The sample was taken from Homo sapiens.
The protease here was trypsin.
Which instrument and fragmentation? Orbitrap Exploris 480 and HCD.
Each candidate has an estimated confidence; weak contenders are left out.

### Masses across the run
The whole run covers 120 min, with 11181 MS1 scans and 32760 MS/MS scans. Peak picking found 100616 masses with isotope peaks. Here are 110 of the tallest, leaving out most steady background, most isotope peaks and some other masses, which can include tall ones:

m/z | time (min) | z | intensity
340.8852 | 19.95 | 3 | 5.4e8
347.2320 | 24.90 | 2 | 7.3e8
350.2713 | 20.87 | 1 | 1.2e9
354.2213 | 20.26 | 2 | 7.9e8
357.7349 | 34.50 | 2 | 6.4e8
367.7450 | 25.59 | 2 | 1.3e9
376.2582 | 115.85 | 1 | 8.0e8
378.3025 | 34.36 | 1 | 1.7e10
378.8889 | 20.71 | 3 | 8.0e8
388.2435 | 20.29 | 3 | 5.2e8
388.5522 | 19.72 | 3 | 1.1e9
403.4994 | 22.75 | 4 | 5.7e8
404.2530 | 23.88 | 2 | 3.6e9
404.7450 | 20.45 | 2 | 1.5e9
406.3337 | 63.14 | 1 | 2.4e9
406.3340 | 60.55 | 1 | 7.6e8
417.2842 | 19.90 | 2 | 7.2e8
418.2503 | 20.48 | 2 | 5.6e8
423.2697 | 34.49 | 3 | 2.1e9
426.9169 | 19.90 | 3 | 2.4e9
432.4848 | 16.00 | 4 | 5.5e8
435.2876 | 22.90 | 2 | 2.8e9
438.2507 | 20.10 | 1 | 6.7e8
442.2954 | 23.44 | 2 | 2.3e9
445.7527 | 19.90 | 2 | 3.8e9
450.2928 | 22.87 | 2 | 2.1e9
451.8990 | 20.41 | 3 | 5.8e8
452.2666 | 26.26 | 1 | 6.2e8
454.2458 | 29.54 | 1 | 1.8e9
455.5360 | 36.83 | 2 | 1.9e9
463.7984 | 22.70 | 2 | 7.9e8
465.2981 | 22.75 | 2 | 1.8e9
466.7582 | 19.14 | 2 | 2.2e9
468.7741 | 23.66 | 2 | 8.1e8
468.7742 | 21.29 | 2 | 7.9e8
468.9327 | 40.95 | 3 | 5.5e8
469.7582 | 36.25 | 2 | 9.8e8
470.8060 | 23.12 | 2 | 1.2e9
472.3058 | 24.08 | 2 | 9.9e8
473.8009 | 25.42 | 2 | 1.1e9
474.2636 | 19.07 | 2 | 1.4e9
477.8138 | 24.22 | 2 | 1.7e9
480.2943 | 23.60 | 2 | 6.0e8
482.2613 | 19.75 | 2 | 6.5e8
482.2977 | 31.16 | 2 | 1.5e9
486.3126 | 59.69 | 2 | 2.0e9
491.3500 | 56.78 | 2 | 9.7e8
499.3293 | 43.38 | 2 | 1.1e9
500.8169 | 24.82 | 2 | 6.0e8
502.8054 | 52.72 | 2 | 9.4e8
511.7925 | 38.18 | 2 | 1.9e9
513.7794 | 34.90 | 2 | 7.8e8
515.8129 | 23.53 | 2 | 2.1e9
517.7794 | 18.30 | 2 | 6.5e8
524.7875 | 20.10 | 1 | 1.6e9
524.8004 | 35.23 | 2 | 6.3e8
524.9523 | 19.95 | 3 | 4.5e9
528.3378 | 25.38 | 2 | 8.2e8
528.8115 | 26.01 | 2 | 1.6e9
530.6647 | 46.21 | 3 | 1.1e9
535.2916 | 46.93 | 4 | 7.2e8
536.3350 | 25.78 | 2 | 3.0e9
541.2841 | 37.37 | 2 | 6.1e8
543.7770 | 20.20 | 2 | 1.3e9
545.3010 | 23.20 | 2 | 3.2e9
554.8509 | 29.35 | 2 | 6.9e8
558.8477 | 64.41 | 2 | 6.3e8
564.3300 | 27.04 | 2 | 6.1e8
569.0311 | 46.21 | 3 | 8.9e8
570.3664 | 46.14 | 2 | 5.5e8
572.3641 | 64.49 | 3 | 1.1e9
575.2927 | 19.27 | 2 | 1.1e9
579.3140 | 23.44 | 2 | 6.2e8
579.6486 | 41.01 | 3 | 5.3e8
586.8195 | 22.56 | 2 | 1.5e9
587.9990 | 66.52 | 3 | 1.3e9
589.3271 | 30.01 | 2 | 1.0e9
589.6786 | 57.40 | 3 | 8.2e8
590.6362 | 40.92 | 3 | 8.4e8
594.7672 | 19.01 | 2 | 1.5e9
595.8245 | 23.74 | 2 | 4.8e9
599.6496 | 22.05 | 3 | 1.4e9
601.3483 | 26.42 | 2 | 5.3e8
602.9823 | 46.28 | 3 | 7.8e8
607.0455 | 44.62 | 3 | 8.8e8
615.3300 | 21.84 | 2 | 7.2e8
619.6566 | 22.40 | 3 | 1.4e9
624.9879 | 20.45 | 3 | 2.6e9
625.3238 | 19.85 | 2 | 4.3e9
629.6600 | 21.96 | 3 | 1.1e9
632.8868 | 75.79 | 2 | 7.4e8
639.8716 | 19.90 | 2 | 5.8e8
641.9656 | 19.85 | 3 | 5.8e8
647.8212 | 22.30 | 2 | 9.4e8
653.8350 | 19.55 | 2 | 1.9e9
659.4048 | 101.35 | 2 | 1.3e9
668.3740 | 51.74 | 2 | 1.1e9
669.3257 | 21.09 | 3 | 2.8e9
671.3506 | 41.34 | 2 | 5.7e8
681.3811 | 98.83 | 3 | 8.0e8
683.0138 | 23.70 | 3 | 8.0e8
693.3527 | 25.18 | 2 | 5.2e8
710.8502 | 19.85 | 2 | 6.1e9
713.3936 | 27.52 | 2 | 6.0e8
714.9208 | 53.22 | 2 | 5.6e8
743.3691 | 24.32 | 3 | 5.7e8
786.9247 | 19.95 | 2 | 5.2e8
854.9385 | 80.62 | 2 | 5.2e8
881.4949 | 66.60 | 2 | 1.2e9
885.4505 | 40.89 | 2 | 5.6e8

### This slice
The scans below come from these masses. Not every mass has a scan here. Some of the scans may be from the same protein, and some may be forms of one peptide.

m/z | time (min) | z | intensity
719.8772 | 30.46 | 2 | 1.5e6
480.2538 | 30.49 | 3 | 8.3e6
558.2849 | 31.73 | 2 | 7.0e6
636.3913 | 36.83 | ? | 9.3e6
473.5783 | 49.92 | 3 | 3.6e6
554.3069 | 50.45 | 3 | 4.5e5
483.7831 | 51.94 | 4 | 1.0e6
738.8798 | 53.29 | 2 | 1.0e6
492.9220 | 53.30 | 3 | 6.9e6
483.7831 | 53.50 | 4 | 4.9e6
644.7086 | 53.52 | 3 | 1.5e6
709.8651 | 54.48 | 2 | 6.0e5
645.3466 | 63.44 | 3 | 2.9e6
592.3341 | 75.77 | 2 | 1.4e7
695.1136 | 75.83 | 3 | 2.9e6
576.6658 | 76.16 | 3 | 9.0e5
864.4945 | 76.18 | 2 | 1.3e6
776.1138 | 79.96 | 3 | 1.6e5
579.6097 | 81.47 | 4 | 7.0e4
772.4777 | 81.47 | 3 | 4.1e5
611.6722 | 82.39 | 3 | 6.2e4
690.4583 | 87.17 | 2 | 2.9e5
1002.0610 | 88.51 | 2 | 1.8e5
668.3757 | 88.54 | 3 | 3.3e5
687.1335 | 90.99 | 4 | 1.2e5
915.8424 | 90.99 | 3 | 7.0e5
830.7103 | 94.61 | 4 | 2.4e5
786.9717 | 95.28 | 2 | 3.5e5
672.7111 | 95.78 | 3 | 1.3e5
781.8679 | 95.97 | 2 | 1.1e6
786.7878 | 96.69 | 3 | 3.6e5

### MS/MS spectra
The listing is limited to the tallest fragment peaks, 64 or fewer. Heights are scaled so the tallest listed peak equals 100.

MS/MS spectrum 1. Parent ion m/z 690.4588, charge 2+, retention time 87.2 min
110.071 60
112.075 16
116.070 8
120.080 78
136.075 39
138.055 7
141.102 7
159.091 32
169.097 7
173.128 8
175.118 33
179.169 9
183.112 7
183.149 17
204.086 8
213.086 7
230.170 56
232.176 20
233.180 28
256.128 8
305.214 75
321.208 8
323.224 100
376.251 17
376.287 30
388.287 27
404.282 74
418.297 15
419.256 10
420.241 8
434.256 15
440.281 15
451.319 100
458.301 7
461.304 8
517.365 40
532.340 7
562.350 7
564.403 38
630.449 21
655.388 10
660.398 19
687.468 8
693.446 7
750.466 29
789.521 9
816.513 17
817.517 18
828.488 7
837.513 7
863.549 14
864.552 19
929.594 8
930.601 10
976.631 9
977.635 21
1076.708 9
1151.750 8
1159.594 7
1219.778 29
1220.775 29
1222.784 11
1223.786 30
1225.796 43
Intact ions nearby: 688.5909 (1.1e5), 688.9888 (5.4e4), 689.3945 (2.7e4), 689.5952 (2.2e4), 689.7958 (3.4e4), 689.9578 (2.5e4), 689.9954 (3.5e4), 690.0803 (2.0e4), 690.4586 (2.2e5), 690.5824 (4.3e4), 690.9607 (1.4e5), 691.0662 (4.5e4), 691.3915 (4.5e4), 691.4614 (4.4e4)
Suggested sequence: [TMTpro]-VLLGELK[TMTpro]
Chance of being right: 98%
Protein: Protein kinase C delta type (PRKCD, Q05655)
Fragment matches: 305.214 (whole tag); 376.287 (a1); 404.282 (b1); 451.319 (y1); 517.365 (b2); 564.403 (y2); 630.449 (b3); 687.468 (b4); 693.446 (y3); 750.466 (y4); 816.513 (b5); 863.549 (y5); 929.594 (b6); 976.631 (y6)

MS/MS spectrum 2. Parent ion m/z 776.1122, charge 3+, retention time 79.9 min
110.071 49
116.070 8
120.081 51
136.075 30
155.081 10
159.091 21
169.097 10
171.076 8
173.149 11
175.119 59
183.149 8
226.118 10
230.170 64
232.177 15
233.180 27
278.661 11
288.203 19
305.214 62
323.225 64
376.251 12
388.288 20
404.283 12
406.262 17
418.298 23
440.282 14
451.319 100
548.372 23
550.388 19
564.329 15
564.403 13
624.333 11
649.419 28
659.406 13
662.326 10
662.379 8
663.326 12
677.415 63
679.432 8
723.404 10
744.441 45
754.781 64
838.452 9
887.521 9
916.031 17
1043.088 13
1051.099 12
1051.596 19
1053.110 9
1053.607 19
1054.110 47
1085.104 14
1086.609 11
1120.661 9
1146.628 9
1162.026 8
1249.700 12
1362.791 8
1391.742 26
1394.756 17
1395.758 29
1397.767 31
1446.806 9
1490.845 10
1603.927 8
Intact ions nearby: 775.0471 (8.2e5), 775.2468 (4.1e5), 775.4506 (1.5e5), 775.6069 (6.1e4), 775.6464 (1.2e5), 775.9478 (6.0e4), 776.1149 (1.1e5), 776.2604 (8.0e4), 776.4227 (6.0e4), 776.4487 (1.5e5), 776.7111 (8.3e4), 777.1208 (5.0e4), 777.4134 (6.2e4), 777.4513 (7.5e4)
Suggested sequence: [TMTpro]-TM[Oxidation]AVLQIEAEK[TMTpro]AELR
Chance of being right: 90%
Protein: NADH dehydrogenase [ubiquinone] 1 beta subcomplex subunit 5, mitochondrial (NDUFB5, O43674)
Fragment matches: 175.119 (y1); 288.203 (y2); 305.214 (whole tag); 406.262 (b1); 624.333 (b3); 659.406 (b4-CH4SO); 723.404 (b4); 754.781 (parent-CH4SO^3); 887.521 (y13^2); 1120.661 (y7); 1249.700 (y8); 1362.791 (y9); 1490.845 (y10); 1603.927 (y11)

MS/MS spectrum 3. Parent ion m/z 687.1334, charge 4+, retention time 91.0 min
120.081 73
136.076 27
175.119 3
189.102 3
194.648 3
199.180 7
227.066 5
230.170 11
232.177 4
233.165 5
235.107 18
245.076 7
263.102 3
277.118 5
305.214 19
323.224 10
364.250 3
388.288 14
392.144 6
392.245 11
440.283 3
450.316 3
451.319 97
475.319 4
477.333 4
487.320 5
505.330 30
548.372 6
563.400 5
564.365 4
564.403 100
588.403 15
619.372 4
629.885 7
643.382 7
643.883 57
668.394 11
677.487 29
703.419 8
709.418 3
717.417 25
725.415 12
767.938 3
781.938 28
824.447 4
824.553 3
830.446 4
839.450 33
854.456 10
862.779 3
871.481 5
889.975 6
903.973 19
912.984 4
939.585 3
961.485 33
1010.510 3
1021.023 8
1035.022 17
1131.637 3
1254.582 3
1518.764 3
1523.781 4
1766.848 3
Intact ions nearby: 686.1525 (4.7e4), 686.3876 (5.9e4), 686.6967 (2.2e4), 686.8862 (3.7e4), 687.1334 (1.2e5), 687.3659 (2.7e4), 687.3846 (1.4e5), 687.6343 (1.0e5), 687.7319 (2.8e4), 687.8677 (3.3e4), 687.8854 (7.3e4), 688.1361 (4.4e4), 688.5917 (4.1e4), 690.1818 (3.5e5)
Suggested sequence: [TMTpro]-SIYGEK[TMTpro]FEDEN[Deamidated]FILK[TMTpro]
Chance of being right: 99%
Protein: Peptidyl-prolyl cis-trans isomerase A (PPIA, P62937)
Fragment matches: 120.081 (immonium F); 136.076 (immonium Y); 227.066 (internal-ED-H2O); 235.107 (internal-N[Deamidated]F-CO); 245.076 (internal-ED); 263.102 (internal-N[Deamidated]F); 277.118 (internal-FE); 305.214 (whole tag); 364.250 (a1); 392.144 (internal-FED); 392.245 (b1); 451.319 (y1); 477.333 (a2); 487.320 (b2-H2O); 505.330 (b2); 564.403 (y2); 619.372 (internal-GEK[TMTpro]); 643.883 (b6^2); 668.394 (b3); 677.487 (y3); 709.418 (internal-EK[TMTpro]F); 717.417 (b7^2); 725.415 (b4); 781.938 (b8^2); 824.447 (internal-K[TMTpro]FED); 824.553 (y4); 830.446 (b9-H2O^2); 839.450 (b9^2); 854.456 (b5); 903.973 (b10^2); 939.585 (y5); 961.485 (b11^2); 1035.022 (b12^2)

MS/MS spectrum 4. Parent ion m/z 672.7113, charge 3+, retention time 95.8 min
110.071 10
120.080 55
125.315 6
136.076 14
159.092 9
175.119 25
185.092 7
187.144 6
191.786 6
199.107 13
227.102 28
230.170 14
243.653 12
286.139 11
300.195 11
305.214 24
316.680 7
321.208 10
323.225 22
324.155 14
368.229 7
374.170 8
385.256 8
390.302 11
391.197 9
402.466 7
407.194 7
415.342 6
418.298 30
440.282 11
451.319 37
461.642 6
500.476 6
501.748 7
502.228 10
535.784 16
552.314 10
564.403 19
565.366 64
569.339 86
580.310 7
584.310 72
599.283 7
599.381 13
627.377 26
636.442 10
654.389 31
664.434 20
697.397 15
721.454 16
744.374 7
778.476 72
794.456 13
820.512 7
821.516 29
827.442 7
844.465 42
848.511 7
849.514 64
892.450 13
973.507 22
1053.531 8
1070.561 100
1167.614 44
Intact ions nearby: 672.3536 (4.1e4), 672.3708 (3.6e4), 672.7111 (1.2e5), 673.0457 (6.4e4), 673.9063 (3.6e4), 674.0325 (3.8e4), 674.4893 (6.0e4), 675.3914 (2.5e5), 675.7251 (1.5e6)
Suggested sequence: [TMTpro]-LFVGGAPPEFQPSPLR
Chance of being right: 99%
Protein: Laminin subunit alpha-2 (LAMA2, P24043)
Fragment matches: 120.080 (immonium F); 175.119 (y1); 185.092 (internal-PS); 199.107 (internal-PE-CO); 227.102 (internal-PE); 305.214 (whole tag); 324.155 (internal-PPE); 368.229 (y3-NH3); 374.170 (internal-PEF); 385.256 (y3); 390.302 (a1); 418.298 (b1); 502.228 (internal-PEFQ); 535.784 (y9^2); 552.314 (y5-NH3); 565.366 (b2); 569.339 (y5); 584.310 (y10^2); 599.283 (internal-PPEFQ); 636.442 (a3); 664.434 (b3); 697.397 (y6); 721.454 (b4); 778.476 (b5); 821.516 (a6); 827.442 (y7-NH3); 844.465 (y7); 849.514 (b6); 973.507 (y8); 1053.531 (y9-NH3); 1070.561 (y9); 1167.614 (y10)

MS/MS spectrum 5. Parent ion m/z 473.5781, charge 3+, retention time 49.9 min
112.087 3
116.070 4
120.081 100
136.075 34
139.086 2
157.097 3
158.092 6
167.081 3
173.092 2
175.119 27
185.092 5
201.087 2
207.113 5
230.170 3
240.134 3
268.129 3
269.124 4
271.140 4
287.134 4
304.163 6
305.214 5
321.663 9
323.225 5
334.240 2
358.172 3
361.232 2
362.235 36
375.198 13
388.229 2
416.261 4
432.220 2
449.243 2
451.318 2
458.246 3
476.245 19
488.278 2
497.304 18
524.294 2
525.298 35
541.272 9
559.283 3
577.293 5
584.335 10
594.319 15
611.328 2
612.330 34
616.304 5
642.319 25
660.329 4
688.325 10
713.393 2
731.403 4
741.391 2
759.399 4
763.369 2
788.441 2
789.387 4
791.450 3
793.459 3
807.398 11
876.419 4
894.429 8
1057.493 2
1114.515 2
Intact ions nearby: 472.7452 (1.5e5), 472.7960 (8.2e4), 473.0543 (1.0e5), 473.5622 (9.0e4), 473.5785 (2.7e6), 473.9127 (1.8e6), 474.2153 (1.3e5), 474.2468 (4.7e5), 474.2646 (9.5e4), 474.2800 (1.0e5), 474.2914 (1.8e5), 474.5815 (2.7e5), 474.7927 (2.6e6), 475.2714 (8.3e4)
Suggested sequence: [TMTpro]-GYSFT[Dehydrated]TTAER
Chance of being right: 65%
Next best: [TMTpro]-GYSFTT[Dehydrated]TAER 25%
Same sequence; the site is what is uncertain.
Protein: Actin, cytoplasmic 1 (ACTB, P60709) (or a close relative)
Fragment matches, taking the likeliest candidate: 112.087 (immonium R-NH3); 120.081 (immonium F); 136.075 (immonium Y); 157.097 (internal-T[Dehydrated]T-CO); 158.092 (y1-NH3); 167.081 (internal-T[Dehydrated]T-H2O); 173.092 (internal-TA); 175.119 (y1); 185.092 (internal-T[Dehydrated]T); 201.087 (internal-AE); 287.134 (y2-NH3); 304.163 (y2); 305.214 (whole tag); 321.663 (y6-H2O^2); 334.240 (a1); 358.172 (y3-NH3); 362.235 (b1); 375.198 (y3); 476.245 (y4); 497.304 (a2); 525.298 (b2); 559.283 (y5-H2O); 577.293 (y5); 584.335 (a3); 594.319 (b3-H2O); 612.330 (b3); 642.319 (y6-H2O); 660.329 (y6); 731.403 (a4); 741.391 (b4-H2O); 759.399 (b4); 789.387 (y7-H2O); 807.398 (y7); 876.419 (y8-H2O); 894.429 (y8); 1057.493 (y9)

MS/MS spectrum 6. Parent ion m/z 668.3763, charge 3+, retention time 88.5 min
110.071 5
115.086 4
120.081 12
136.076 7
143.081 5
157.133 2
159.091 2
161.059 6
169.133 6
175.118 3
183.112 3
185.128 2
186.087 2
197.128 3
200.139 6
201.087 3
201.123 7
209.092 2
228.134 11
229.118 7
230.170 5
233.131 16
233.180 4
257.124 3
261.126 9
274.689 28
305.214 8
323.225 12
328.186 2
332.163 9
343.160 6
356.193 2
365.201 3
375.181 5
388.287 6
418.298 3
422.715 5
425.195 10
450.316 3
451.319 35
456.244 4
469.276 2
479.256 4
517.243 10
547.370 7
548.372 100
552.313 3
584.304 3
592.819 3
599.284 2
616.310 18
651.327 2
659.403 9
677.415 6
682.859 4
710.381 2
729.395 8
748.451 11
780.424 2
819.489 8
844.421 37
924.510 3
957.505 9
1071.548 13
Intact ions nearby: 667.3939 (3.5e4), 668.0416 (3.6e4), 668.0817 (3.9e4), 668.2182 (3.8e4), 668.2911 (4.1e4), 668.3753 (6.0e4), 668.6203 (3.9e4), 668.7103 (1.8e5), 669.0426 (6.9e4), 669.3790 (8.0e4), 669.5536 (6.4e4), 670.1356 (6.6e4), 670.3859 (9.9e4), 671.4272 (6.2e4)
Suggested sequence: MIASQVVDINLAAEPK[TMTpro]
Chance of being right: 99%
Protein: Heterogeneous nuclear ribonucleoprotein C-like 1 (HNRNPCL1, O60812) (or a close relative)
Fragment matches: 115.086 (internal-AA-CO); 143.081 (internal-AA); 157.133 (internal-IA-CO); 185.128 (internal-IA); 200.139 (internal-QV-CO); 201.087 (internal-AE); 201.123 (internal-DI-CO); 228.134 (internal-QV); 229.118 (internal-DI); 274.689 (y2^2); 305.214 (whole tag); 328.186 (internal-VDI); 343.160 (internal-DIN); 451.319 (y1); 456.244 (internal-DINL); 548.372 (y2); 659.403 (y3-H2O); 677.415 (y3); 729.395 (b7); 748.451 (y4); 819.489 (y5); 844.421 (b8); 957.505 (b9); 1071.548 (b10)

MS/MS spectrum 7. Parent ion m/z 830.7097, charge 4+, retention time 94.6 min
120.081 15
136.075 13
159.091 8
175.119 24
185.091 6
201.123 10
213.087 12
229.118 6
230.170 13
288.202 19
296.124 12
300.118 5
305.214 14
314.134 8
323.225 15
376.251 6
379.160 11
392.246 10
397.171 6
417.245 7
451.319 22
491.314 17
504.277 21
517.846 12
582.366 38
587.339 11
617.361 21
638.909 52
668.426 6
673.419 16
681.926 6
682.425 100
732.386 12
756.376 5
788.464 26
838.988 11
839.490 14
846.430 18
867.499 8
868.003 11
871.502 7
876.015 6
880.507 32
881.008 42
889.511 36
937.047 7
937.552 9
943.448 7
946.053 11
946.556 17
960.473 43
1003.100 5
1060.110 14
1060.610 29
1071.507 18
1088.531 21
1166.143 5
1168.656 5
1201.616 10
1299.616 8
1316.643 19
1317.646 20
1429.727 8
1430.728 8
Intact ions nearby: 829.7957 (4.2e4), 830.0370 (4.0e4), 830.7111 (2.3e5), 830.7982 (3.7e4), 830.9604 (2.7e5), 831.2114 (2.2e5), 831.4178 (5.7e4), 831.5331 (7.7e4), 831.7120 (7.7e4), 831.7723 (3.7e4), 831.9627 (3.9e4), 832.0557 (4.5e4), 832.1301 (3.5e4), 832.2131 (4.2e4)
Suggested sequence: [TMTpro]-SVPK[TMTpro]E[Methyl]ISPDTTLLDLQNNDISELR
Chance of being right: 70%
Next best: something else 30%
Protein: Biglycan (BGN, P21810), if the peptide is right
Fragment matches: 175.119 (y1); 185.091 (internal-SP); 201.123 (internal-IS); 213.087 (internal-PD); 229.118 (internal-LD); 288.202 (y2); 296.124 (internal-PDT-H2O); 300.118 (internal-SPD); 305.214 (whole tag); 314.134 (internal-PDT); 392.246 (b1); 417.245 (y3); 491.314 (b2); 504.277 (y4); 582.366 (b5^2); 617.361 (y5); 638.909 (b6^2); 673.419 (b7-H2O^2); 682.425 (b7^2); 732.386 (y6); 788.464 (b9^2); 838.988 (b10^2); 839.490 (b10^2 iso1); 846.430 (y7); 880.507 (b11-H2O^2); 881.008 (b11-H2O^2 iso1); 889.511 (b11^2); 937.047 (b12-H2O^2); 937.552 (b12-H2O^2 iso1); 943.448 (y8-NH3); 946.053 (b12^2); 946.556 (b12^2 iso1); 960.473 (y8); 1060.110 (b14^2); 1060.610 (b14^2 iso1); 1071.507 (y9-NH3); 1088.531 (y9); 1201.616 (y10); 1299.616 (y11-NH3); 1316.643 (y11); 1317.646 (y11 iso1); 1429.727 (y12); 1430.728 (y12 iso1)

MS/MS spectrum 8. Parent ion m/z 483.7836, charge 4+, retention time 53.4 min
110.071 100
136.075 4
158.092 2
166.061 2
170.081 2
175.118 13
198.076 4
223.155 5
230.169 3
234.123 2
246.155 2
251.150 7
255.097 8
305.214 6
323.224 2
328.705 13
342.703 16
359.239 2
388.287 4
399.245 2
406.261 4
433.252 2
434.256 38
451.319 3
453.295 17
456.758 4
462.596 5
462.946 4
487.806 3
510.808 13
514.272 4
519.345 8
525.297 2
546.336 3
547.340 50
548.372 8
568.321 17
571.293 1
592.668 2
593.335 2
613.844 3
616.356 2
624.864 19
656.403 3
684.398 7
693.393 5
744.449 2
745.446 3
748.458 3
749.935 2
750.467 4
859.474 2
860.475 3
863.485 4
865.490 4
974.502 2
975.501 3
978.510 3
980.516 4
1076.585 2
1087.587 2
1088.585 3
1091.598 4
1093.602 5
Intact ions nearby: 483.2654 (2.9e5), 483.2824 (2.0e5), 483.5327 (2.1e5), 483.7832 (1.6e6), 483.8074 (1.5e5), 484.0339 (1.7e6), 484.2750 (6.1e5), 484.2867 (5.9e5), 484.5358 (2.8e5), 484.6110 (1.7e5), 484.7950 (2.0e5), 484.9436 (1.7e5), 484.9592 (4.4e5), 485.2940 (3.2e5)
Suggested sequence: [TMTpro]-ELHLDN[Deamidated]NK[TMTpro]LAR
Chance of being right: 99%
Protein: Biglycan (BGN, P21810)
Fragment matches: 110.071 (immonium H); 158.092 (y1-NH3); 175.118 (y1); 223.155 (internal-LH-CO); 246.155 (y2); 251.150 (internal-LH); 305.214 (whole tag); 342.703 (b3^2); 359.239 (y3); 399.245 (b4^2); 406.261 (a1); 434.256 (b1); 453.295 (y5^2); 456.758 (b5^2); 462.596 (y9^3); 510.808 (y6^2); 514.272 (b6^2); 519.345 (a2); 525.297 (b8^3); 547.340 (b2); 568.321 (y7^2); 571.293 (b7^2); 616.356 (y8-NH3^2); 624.864 (y8^2); 656.403 (a3); 684.398 (b3); 693.393 (y9^2); 749.935 (y10^2)

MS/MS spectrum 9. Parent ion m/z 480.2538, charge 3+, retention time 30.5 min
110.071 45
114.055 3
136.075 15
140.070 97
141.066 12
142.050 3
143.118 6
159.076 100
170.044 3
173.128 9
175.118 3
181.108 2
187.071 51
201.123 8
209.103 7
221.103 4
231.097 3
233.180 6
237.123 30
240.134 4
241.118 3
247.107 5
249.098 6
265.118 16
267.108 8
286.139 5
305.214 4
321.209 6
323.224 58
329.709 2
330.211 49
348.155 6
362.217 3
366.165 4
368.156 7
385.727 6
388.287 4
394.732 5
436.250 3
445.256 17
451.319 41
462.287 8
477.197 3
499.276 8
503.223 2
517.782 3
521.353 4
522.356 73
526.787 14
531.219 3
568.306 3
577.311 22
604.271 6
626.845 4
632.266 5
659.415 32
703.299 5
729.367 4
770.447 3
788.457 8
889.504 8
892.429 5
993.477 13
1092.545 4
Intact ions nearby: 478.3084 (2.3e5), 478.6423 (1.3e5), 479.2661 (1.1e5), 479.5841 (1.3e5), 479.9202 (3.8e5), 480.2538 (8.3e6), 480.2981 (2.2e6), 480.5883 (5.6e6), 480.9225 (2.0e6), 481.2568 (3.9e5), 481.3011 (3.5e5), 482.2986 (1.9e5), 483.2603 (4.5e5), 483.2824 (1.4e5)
Suggested sequence: DAVTYTEHAK[TMTpro]
Chance of being right: 99%
Protein: Histone H4 (H4C1, P62805)
Fragment matches: 110.071 (immonium H); 136.075 (immonium Y); 159.076 (a2); 173.128 (internal-VT-CO); 181.108 (internal-HA-CO); 187.071 (b2); 201.123 (internal-VT); 209.103 (internal-HA); 231.097 (internal-TE); 237.123 (internal-TY-CO); 247.107 (internal-TY-H2O); 249.098 (internal-EH-H2O); 265.118 (internal-TY); 267.108 (internal-EH); 286.139 (b3); 305.214 (whole tag); 330.211 (y3^2); 348.155 (internal-TYT-H2O); 366.165 (internal-TYT); 368.156 (internal-TEH); 385.727 (y4-H2O^2); 394.732 (y4^2); 436.250 (y5-H2O^2); 445.256 (y5^2); 451.319 (y1); 517.782 (y6-H2O^2); 522.356 (y2); 526.787 (y6^2); 531.219 (internal-YTEH); 568.306 (y7-H2O^2); 577.311 (y7^2); 626.845 (y8^2); 659.415 (y3); 770.447 (y4-H2O); 788.457 (y4); 889.504 (y5)

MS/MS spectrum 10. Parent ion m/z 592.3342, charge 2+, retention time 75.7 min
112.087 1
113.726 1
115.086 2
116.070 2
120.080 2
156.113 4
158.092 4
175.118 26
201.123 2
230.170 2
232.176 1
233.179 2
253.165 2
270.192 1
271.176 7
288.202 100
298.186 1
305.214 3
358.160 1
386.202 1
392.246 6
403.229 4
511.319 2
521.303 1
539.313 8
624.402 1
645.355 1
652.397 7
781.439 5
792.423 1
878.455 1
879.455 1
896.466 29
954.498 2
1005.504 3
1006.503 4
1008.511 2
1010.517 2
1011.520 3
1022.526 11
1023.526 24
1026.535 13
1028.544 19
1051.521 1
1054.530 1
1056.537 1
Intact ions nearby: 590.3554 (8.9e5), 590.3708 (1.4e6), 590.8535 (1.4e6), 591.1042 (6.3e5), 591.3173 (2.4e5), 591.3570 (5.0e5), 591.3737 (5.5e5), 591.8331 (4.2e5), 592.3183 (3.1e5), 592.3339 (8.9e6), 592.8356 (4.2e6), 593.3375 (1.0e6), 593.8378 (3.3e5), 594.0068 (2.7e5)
Suggested sequence: [TMTpro]-SFLEDIR
Chance of being right: 99%
Protein: 6-phosphogluconate dehydrogenase, decarboxylating (PGD, P52209)
Fragment matches: 112.087 (immonium R-NH3); 120.080 (immonium F); 158.092 (y1-NH3); 175.118 (y1); 270.192 (y2-H2O); 271.176 (y2-NH3); 288.202 (y2); 305.214 (whole tag); 358.160 (internal-LED); 386.202 (y3-NH3); 392.246 (b1); 403.229 (y3); 511.319 (a2); 521.303 (b2-H2O); 539.313 (b2); 624.402 (a3); 645.355 (y5); 652.397 (b3); 781.439 (b4); 792.423 (y6); 878.455 (b5-H2O); 896.466 (b5)

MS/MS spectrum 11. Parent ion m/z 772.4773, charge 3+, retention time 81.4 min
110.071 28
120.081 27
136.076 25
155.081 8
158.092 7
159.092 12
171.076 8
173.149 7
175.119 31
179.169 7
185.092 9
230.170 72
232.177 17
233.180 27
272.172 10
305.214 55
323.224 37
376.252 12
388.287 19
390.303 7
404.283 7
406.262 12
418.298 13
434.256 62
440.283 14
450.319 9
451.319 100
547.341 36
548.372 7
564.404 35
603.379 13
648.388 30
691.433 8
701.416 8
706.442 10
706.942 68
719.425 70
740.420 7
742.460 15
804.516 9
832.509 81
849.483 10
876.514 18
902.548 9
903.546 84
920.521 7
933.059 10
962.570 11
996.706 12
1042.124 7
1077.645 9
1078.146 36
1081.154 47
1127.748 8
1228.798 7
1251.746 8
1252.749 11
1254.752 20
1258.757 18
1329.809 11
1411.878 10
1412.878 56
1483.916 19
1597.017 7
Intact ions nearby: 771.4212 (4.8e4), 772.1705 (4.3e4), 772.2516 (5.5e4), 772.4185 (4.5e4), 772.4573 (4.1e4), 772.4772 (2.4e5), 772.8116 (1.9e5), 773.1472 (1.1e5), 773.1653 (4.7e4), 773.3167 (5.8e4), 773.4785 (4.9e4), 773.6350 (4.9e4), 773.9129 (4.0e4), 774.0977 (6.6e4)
Suggested sequence: [TMTpro]-EITALAPSTMK[TMTpro]IK[TMTpro]
Chance of being right: 99%
Protein: Actin, cytoplasmic 1 (ACTB, P60709) (or a close relative)
Fragment matches: 185.092 (internal-PS); 305.214 (whole tag); 406.262 (a1); 434.256 (b1); 451.319 (y1); 547.341 (b2); 564.404 (y2); 648.388 (b3); 691.433 (a4); 701.416 (b4-H2O); 706.942 (y7^2); 719.425 (b4); 742.460 (y8^2); 804.516 (a5); 832.509 (b5); 849.483 (internal-PSTMK[TMTpro]); 876.514 (b11^2); 903.546 (b6); 933.059 (b12^2); 962.570 (internal-PSTMK[TMTpro]I); 996.706 (y3); 1127.748 (y4); 1228.798 (y5); 1412.878 (y7); 1483.916 (y8)

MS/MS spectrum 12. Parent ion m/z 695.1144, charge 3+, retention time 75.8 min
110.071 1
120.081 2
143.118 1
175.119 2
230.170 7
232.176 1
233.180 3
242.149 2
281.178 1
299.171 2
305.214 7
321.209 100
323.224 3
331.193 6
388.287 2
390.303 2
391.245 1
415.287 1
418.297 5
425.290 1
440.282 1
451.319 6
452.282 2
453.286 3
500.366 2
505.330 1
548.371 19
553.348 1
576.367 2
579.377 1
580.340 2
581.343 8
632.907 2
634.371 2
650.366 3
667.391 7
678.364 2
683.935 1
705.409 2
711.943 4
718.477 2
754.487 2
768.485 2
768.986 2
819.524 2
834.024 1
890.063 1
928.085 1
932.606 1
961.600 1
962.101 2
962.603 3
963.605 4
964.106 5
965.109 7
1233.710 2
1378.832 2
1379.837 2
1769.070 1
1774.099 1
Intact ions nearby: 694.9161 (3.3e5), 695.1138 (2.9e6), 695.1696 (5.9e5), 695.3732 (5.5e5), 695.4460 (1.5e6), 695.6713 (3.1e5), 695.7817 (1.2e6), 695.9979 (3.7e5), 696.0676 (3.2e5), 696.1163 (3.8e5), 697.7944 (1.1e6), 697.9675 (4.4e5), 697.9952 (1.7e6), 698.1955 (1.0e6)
Suggested sequence: [TMTpro]-ISE[Methyl]AK[TMTpro]LTGIPK[TMTpro]
Chance of being right: 60%
Next best: something else 40%
Protein: Biglycan (BGN, P21810), if the peptide is right
Fragment matches: 305.214 (whole tag); 390.303 (a1); 418.297 (b1); 451.319 (y1); 505.330 (b2); 548.371 (y2); 576.367 (b5^2); 632.907 (b6^2); 711.943 (b8^2); 718.477 (y4); 768.485 (b9^2); 768.986 (b9^2 iso1); 819.524 (y5); 932.606 (y6)

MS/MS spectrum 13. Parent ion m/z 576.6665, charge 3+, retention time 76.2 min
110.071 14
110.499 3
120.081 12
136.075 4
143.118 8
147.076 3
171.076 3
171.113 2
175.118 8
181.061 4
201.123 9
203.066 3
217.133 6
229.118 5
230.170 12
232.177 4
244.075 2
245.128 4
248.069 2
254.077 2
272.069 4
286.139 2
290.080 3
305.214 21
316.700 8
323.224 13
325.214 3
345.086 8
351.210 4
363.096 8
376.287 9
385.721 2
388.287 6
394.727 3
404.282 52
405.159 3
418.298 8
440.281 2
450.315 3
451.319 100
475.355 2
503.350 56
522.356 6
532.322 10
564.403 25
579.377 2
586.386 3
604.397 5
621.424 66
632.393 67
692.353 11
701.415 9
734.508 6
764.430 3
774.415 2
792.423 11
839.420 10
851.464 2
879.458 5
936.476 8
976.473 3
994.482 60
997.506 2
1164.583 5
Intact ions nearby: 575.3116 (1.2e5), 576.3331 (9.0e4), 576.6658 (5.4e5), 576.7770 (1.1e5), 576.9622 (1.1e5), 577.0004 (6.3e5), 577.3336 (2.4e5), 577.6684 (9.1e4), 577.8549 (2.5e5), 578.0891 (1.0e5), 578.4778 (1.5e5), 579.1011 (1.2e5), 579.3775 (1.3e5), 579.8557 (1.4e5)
Suggested sequence: [TMTpro]-VVQ[Deamidated]C[Carbamidomethyl]SDLGLK[TMTpro]
Chance of being right: 99%
Protein: Biglycan (BGN, P21810)
Fragment matches: 143.118 (internal-LG-CO); 171.113 (internal-LG); 201.123 (internal-VQ[Deamidated]-CO); 203.066 (internal-SD); 229.118 (internal-VQ[Deamidated]); 248.069 (internal-C[Carbamidomethyl]S); 286.139 (internal-DLG); 290.080 (internal-Q[Deamidated]C[Carbamidomethyl]); 305.214 (whole tag); 345.086 (internal-C[Carbamidomethyl]SD-H2O); 363.096 (internal-C[Carbamidomethyl]SD); 376.287 (a1); 404.282 (b1); 451.319 (y1); 475.355 (a2); 503.350 (b2); 564.403 (y2); 604.397 (a3); 621.424 (y3); 632.393 (b3); 734.508 (y4); 764.430 (a4); 774.415 (b4-H2O); 792.423 (b4); 851.464 (a5); 879.458 (b5); 976.473 (b6-H2O); 994.482 (b6); 1164.583 (b8)

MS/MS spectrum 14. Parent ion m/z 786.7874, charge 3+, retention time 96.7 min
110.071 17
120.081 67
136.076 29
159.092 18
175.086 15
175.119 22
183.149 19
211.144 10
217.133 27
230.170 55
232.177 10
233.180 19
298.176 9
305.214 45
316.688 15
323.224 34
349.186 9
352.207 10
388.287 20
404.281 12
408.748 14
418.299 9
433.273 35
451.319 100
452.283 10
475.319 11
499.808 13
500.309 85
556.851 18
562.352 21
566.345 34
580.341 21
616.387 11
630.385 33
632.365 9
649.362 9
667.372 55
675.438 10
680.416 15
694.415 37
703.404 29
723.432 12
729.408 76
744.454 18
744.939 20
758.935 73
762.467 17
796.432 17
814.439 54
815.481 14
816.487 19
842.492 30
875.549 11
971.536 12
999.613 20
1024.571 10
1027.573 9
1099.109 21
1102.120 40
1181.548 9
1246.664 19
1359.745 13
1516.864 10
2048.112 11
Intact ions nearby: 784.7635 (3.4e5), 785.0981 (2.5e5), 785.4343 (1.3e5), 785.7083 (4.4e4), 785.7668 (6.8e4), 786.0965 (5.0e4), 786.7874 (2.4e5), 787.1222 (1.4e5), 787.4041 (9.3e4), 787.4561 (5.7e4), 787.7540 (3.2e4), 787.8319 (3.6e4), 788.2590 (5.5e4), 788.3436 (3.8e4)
Suggested sequence: [TMTpro]-FK[TMTpro]DIFQEIYDK[TMTpro]
Chance of being right: 99%
Protein: Isocitrate dehydrogenase [NADP] cytoplasmic (IDH1, O75874)
Fragment matches: 120.081 (immonium F); 136.076 (immonium Y); 305.214 (whole tag); 451.319 (y1); 452.283 (b1); 500.309 (b3^2); 556.851 (b4^2); 566.345 (y2); 630.385 (b5^2); 694.415 (b6^2); 729.408 (y3); 758.935 (b7^2); 815.481 (b8^2); 842.492 (y4); 971.536 (y5); 999.613 (b3); 1246.664 (y7); 1359.745 (y8); 1516.864 (b7)

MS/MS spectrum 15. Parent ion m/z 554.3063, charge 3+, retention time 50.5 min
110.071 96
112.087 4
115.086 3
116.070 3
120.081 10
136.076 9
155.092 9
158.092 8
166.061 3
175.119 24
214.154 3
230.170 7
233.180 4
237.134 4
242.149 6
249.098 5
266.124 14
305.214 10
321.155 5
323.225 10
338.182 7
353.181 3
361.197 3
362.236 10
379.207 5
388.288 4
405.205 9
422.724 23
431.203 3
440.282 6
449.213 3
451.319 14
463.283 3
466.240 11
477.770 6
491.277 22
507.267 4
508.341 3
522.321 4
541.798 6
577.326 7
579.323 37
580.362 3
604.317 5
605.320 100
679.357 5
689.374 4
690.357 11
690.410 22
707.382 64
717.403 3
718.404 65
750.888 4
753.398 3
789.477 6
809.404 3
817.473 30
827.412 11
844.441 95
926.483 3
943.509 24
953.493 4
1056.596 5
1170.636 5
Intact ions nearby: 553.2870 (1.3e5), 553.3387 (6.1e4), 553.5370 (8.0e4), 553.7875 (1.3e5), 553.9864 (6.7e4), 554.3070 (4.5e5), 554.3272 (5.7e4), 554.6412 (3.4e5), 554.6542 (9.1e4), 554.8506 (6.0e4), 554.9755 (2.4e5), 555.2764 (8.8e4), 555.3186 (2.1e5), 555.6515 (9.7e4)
Suggested sequence: [TMTpro]-GENLVHQIQYR
Chance of being right: 99%
Protein: Scavenger receptor cysteine-rich type 1 protein M130 (CD163, Q86VB7)
Fragment matches: 110.071 (immonium H); 112.087 (immonium R-NH3); 136.076 (immonium Y); 158.092 (y1-NH3); 175.119 (y1); 214.154 (internal-QI-CO); 237.134 (internal-VH); 242.149 (internal-QI); 266.124 (internal-HQ); 305.214 (whole tag); 321.155 (y2-NH3); 338.182 (y2); 362.236 (b1); 379.207 (internal-HQI); 422.724 (y6^2); 449.213 (y3-NH3); 463.283 (a2); 466.240 (y3); 477.770 (b6^2); 491.277 (b2); 507.267 (internal-HQIQ); 541.798 (b7^2); 577.326 (a3); 579.323 (y4); 605.320 (b3); 690.357 (y5-NH3); 690.410 (a4); 707.382 (y5); 718.404 (b4); 789.477 (a5); 817.473 (b5); 827.412 (y6-NH3); 844.441 (y6); 926.483 (y7-NH3); 943.509 (y7); 1056.596 (y8); 1170.636 (y9)

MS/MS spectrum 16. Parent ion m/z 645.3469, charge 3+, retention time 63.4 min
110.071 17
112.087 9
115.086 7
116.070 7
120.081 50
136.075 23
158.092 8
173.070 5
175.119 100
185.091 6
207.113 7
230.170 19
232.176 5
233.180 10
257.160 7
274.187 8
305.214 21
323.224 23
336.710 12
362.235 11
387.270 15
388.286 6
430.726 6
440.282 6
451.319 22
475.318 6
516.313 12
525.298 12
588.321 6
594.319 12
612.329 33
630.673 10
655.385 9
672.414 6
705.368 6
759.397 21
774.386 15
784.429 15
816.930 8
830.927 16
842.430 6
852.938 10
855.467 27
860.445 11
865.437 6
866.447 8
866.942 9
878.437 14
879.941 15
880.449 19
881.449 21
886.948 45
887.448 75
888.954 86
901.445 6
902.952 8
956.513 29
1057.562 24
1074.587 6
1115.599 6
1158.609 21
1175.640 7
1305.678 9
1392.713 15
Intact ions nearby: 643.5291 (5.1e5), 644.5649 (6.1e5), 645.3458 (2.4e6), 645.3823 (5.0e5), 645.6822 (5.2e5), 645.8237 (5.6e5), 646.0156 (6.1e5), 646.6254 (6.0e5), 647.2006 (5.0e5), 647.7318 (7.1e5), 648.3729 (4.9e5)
Suggested sequence: [TMTpro]-GYSFTTTAEREIVR
Chance of being right: 99%
Protein: Actin, cytoplasmic 1 (ACTB, P60709) (or a close relative)
Fragment matches: 112.087 (immonium R-NH3); 120.081 (immonium F); 136.075 (immonium Y); 158.092 (y1-NH3); 175.119 (y1); 257.160 (y2-NH3); 274.187 (y2); 305.214 (whole tag); 336.710 (y5^2); 362.235 (b1); 387.270 (y3); 516.313 (y4); 525.298 (b2); 588.321 (y10^2); 594.319 (b3-H2O); 612.329 (b3); 655.385 (y5-NH3); 672.414 (y5); 705.368 (y12^2); 759.397 (b4); 774.386 (b11^2); 784.429 (y6-NH3); 830.927 (b12^2); 842.430 (b5-H2O); 855.467 (y7-NH3); 860.445 (b5); 956.513 (y8-NH3); 1057.562 (y9-NH3); 1074.587 (y9); 1158.609 (y10-NH3); 1175.640 (y10); 1305.678 (y11-NH3); 1392.713 (y12-NH3)

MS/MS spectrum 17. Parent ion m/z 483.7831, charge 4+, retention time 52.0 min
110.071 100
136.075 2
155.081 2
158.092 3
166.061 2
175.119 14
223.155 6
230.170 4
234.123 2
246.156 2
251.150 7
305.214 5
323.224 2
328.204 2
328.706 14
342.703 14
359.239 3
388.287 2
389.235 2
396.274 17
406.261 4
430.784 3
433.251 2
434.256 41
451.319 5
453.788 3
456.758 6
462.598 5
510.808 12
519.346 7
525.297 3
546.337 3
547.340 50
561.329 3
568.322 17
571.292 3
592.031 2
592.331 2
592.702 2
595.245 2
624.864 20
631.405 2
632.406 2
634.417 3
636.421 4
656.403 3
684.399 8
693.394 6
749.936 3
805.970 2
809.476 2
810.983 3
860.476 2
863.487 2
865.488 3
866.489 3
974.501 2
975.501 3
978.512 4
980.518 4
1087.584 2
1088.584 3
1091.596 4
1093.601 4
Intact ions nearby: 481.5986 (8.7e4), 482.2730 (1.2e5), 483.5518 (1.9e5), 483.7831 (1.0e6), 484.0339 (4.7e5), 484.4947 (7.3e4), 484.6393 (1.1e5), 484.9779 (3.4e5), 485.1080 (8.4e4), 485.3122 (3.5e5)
The same precursor as scan 8. A modification may sit on another residue here, which would move the fragments between the two sites. The peaks in common include that scan's y2, y3, y6^2, y7^2, y8^2, y9^2, y9^3 and y10^2.
Suggested sequence: [TMTpro]-ELHLDNN[Deamidated]K[TMTpro]LAR
Chance of being right: 95%
Protein: Biglycan (BGN, P21810)
Fragment matches: 110.071 (immonium H); 158.092 (y1-NH3); 175.119 (y1); 223.155 (internal-LH-CO); 246.156 (y2); 251.150 (internal-LH); 305.214 (whole tag); 342.703 (b3^2); 359.239 (y3); 396.274 (y4^2); 406.261 (a1); 434.256 (b1); 453.788 (y5^2); 456.758 (b5^2); 462.598 (y9^3); 510.808 (y6^2); 519.346 (a2); 525.297 (b8^3); 547.340 (b2); 568.322 (y7^2); 571.292 (b7^2); 624.864 (y8^2); 656.403 (a3); 684.399 (b3); 693.394 (y9^2); 749.936 (y10^2)

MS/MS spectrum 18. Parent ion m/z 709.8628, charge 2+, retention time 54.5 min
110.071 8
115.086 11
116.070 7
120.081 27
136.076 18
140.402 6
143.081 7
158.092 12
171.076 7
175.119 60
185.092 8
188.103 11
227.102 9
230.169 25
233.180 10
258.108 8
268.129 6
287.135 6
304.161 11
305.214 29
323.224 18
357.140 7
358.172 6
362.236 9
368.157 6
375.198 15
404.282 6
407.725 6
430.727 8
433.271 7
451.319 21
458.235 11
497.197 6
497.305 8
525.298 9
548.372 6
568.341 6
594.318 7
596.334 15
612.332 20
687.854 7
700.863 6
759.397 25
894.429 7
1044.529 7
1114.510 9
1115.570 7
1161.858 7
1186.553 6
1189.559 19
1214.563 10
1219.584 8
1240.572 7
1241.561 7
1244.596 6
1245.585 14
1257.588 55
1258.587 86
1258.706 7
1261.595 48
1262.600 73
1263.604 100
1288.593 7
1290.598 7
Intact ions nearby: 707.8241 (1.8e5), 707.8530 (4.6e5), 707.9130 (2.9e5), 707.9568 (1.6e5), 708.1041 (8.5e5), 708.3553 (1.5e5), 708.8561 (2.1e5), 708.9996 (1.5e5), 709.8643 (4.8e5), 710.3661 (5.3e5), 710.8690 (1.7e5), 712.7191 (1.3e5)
Relative to scan 16, this peptide measures about 515.31 Da lighter. Shared peaks include scan 16's b1, b2, b3, b4 and y1.
Suggested sequence: [TMTpro]-GYSFTTT[Dehydrated]AER
Chance of being right: 75%
Next best: [TMTpro]-GYSFTT[Dehydrated]TAER 10%; something else 15%
Same sequence; the site is what is uncertain.
Protein: Actin, cytoplasmic 1 (ACTB, P60709) (or a close relative)
Fragment matches, taking the likeliest candidate: 120.081 (immonium F); 136.076 (immonium Y); 158.092 (y1-NH3); 175.119 (y1); 287.135 (y2-NH3); 304.161 (y2); 305.214 (whole tag); 358.172 (y3-NH3); 362.236 (b1); 375.198 (y3); 458.235 (y4); 497.305 (a2); 525.298 (b2); 594.318 (b3-H2O); 612.332 (b3); 700.863 (parent-H2O^2); 759.397 (b4); 894.429 (y8); 1044.529 (b7); 1115.570 (b8)

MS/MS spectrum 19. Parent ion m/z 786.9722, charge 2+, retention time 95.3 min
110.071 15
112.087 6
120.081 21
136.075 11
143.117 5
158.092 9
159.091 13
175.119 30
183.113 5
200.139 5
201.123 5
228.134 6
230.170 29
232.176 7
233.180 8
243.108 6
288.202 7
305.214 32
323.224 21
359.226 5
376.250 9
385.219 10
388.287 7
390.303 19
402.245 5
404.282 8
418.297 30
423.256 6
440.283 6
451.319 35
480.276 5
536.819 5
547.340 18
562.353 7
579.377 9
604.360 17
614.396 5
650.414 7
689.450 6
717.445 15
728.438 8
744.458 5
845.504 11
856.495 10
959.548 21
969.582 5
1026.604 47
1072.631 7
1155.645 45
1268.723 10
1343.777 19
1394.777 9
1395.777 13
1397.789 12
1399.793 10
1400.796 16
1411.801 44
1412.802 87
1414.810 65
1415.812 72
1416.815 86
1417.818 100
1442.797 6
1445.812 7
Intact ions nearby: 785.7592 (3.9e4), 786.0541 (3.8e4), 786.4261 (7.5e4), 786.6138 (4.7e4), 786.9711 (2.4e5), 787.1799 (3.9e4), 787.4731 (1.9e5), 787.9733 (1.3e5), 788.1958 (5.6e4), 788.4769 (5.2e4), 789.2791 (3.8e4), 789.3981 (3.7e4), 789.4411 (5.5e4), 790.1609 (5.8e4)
Suggested sequence: [TMTpro]-IEGLQNLVNLR
Chance of being right: 99%
Protein: Protein phosphatase 1 regulatory subunit 7 (PPP1R7, Q15435)
Fragment matches: 112.087 (immonium R-NH3); 158.092 (y1-NH3); 175.119 (y1); 288.202 (y2); 305.214 (whole tag); 385.219 (y3-NH3); 390.303 (a1); 402.245 (y3); 418.297 (b1); 440.283 (internal-LVNL); 547.340 (b2); 604.360 (b3); 614.396 (y5); 689.450 (a4); 717.445 (b4); 728.438 (y6); 845.504 (b5); 856.495 (y7); 959.548 (b6); 969.582 (y8); 1026.604 (y9); 1072.631 (b7); 1155.645 (y10); 1268.723 (b9-NH3)

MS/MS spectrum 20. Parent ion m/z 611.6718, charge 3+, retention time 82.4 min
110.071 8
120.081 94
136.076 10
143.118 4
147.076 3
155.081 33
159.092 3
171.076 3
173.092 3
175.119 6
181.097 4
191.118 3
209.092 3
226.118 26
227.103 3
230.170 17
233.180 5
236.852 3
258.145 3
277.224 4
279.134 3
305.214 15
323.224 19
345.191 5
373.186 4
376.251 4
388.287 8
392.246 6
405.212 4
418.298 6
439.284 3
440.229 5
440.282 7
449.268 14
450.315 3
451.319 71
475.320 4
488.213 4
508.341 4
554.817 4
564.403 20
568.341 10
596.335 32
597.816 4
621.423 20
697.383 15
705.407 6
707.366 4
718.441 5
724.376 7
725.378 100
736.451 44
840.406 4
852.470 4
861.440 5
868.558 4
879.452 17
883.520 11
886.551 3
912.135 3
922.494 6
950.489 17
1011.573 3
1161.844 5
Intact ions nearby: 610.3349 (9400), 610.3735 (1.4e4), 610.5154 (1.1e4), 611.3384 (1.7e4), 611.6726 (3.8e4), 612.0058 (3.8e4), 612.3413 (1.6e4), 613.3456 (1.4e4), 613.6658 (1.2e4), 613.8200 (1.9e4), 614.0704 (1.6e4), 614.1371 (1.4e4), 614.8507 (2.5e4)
Suggested sequence: [TMTpro]-SGFEPGAFDGLK[TMTpro]
Chance of being right: 99%
Protein: Biglycan (BGN, P21810)
Fragment matches: 120.081 (immonium F); 155.081 (internal-PG); 209.092 (internal-EP-H2O); 226.118 (internal-PGA); 227.103 (internal-EP); 305.214 (whole tag); 373.186 (internal-PGAF); 392.246 (b1); 449.268 (b2); 451.319 (y1); 488.213 (internal-PGAFD); 554.817 (y8^2); 564.403 (y2); 568.341 (a3); 596.335 (b3); 621.423 (y3); 697.383 (a4); 707.366 (b4-H2O); 718.441 (y4-H2O); 725.378 (b4); 736.451 (y4); 861.440 (b6-H2O); 879.452 (b6); 883.520 (y5); 922.494 (a7); 950.489 (b7); 1011.573 (y7)

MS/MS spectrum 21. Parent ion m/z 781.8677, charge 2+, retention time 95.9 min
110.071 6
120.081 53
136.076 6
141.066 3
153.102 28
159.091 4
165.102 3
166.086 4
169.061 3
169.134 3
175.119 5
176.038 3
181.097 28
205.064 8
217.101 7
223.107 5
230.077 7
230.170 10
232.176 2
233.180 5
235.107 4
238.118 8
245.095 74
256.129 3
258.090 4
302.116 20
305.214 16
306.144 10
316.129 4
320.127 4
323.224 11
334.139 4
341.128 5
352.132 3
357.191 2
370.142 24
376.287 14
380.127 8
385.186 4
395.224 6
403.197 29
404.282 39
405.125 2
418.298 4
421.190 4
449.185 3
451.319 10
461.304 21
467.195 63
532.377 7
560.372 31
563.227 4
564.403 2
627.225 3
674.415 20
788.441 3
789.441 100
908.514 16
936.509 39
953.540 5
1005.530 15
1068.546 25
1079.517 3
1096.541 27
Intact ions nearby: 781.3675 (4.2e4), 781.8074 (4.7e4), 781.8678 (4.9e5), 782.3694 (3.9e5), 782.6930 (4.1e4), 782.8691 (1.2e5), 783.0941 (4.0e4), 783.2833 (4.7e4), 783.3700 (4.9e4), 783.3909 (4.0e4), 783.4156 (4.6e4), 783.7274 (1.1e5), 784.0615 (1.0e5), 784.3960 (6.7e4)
Suggested sequence: [TMTpro]-VGVNDFC[Carbamidomethyl]PM[Oxidation]GF
Chance of being right: 98%
Protein: Biglycan (BGN, P21810)
Fragment matches: 120.081 (immonium F); 166.086 (y1); 205.064 (internal-M[Oxidation]G); 217.101 (internal-PM[Oxidation]-CO); 223.107 (y2); 230.077 (internal-ND); 245.095 (internal-PM[Oxidation]); 258.090 (internal-C[Carbamidomethyl]P); 302.116 (internal-PM[Oxidation]G); 305.214 (whole tag); 306.144 (y3-CH4SO); 352.132 (y3-H2O); 370.142 (y3); 376.287 (a1); 403.197 (y4-CH4SO); 404.282 (b1); 405.125 (internal-C[Carbamidomethyl]PM[Oxidation]); 449.185 (y4-H2O); 461.304 (b2); 467.195 (y4); 532.377 (a3); 560.372 (b3); 563.227 (y5-CH4SO); 627.225 (y5); 674.415 (b4); 789.441 (b5); 908.514 (a6); 936.509 (b6); 1068.546 (a7); 1079.517 (b7-NH3); 1096.541 (b7)

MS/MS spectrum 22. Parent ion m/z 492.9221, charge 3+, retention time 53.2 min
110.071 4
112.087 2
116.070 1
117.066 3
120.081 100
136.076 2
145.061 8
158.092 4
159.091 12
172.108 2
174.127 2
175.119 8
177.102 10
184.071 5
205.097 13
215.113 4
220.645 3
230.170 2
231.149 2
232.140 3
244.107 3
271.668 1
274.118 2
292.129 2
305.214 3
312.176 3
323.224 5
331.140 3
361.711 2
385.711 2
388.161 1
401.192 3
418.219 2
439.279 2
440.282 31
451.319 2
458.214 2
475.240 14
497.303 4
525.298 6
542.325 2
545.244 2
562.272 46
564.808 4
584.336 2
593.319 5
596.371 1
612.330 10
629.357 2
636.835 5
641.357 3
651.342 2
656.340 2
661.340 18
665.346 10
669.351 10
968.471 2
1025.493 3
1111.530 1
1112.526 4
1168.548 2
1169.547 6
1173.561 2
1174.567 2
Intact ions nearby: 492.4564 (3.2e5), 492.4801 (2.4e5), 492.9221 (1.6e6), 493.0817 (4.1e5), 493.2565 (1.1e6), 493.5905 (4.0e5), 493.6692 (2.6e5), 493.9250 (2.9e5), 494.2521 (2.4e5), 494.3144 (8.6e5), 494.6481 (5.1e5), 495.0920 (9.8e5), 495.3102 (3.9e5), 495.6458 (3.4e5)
Suggested sequence: [TMTpro]-FGSGYVSGWGR
Chance of being right: 99%
Protein: Coagulation factor IX (F9, P00740)
Fragment matches: 112.087 (immonium R-NH3); 117.066 (internal-GS-CO); 120.081 (immonium F); 136.076 (immonium Y); 145.061 (internal-GS); 158.092 (y1-NH3); 159.091 (immonium W); 175.119 (y1); 215.113 (y2-NH3); 232.140 (y2); 244.107 (internal-GW); 305.214 (whole tag); 331.140 (internal-SGW); 388.161 (internal-SGWG); 401.192 (y3-NH3); 418.219 (y3); 458.214 (y4-NH3); 475.240 (y4); 545.244 (y5-NH3); 562.272 (y5); 661.340 (y6)

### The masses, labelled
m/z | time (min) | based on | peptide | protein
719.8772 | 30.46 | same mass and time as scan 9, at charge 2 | DAVTYTEHAK[TMTpro] | H4C1
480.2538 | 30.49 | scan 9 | DAVTYTEHAK[TMTpro] | H4C1
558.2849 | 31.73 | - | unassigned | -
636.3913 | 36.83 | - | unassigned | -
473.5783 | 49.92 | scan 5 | [TMTpro]-GYSFT[Dehydrated]TTAER (site uncertain) | ACTB (or a close relative)
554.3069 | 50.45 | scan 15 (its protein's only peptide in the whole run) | [TMTpro]-GENLVHQIQYR | CD163 (rests on one peptide)
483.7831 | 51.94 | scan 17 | [TMTpro]-ELHLDNN[Deamidated]K[TMTpro]LAR | BGN
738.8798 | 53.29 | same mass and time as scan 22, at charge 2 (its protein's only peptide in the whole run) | [TMTpro]-FGSGYVSGWGR | F9 (rests on one peptide)
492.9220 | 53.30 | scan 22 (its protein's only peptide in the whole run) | [TMTpro]-FGSGYVSGWGR | F9 (rests on one peptide)
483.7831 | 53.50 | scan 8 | [TMTpro]-ELHLDN[Deamidated]NK[TMTpro]LAR | BGN
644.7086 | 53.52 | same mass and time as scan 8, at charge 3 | [TMTpro]-ELHLDN[Deamidated]NK[TMTpro]LAR | BGN
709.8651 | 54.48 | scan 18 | [TMTpro]-GYSFTTT[Dehydrated]AER (site uncertain) | ACTB (or a close relative)
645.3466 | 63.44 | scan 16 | [TMTpro]-GYSFTTTAEREIVR | ACTB (or a close relative)
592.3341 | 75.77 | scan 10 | [TMTpro]-SFLEDIR | PGD
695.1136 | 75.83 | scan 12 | [TMTpro]-ISE[Methyl]AK[TMTpro]LTGIPK[TMTpro] (uncertain) | BGN, if the peptide is right
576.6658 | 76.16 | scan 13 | [TMTpro]-VVQ[Deamidated]C[Carbamidomethyl]SDLGLK[TMTpro] | BGN
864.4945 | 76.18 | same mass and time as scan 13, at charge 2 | [TMTpro]-VVQ[Deamidated]C[Carbamidomethyl]SDLGLK[TMTpro] | BGN
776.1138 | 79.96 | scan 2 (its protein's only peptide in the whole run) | [TMTpro]-TM[Oxidation]AVLQIEAEK[TMTpro]AELR | NDUFB5 (rests on one peptide)
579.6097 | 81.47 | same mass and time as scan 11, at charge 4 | [TMTpro]-EITALAPSTMK[TMTpro]IK[TMTpro] | ACTB (or a close relative)
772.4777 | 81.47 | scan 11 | [TMTpro]-EITALAPSTMK[TMTpro]IK[TMTpro] | ACTB (or a close relative)
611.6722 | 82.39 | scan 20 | [TMTpro]-SGFEPGAFDGLK[TMTpro] | BGN
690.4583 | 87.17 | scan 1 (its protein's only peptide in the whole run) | [TMTpro]-VLLGELK[TMTpro] | PRKCD (rests on one peptide)
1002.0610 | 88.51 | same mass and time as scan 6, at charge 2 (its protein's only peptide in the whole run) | MIASQVVDINLAAEPK[TMTpro] | HNRNPCL1 (or a close relative) (rests on one peptide)
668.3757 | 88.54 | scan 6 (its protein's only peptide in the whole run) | MIASQVVDINLAAEPK[TMTpro] | HNRNPCL1 (or a close relative) (rests on one peptide)
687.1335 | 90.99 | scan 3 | [TMTpro]-SIYGEK[TMTpro]FEDEN[Deamidated]FILK[TMTpro] | PPIA
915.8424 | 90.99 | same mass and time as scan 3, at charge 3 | [TMTpro]-SIYGEK[TMTpro]FEDEN[Deamidated]FILK[TMTpro] | PPIA
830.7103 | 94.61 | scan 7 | [TMTpro]-SVPK[TMTpro]E[Methyl]ISPDTTLLDLQNNDISELR (uncertain) | BGN, if the peptide is right
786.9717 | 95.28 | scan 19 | [TMTpro]-IEGLQNLVNLR | PPP1R7
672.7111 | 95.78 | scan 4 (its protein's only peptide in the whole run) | [TMTpro]-LFVGGAPPEFQPSPLR | LAMA2 (rests on one peptide)
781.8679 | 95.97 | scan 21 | [TMTpro]-VGVNDFC[Carbamidomethyl]PM[Oxidation]GF | BGN
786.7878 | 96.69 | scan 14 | [TMTpro]-FK[TMTpro]DIFQEIYDK[TMTpro] | IDH1

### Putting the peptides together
- Scans 5, 11, 16 and 18: 3 peptides of Actin, cytoplasmic 1 (ACTB, P60709). These scans cover residues 197-210 and 316-328 of its 375 residues. Each could also come from a close relative.
- Scans 8, 13, 17, 20 and 21: 4 peptides of Biglycan (BGN, P21810). These scans cover residues 73-82, 198-209, 281-291 and 315-325 of its 368 residues. Scans 7 and 12 may belong here too.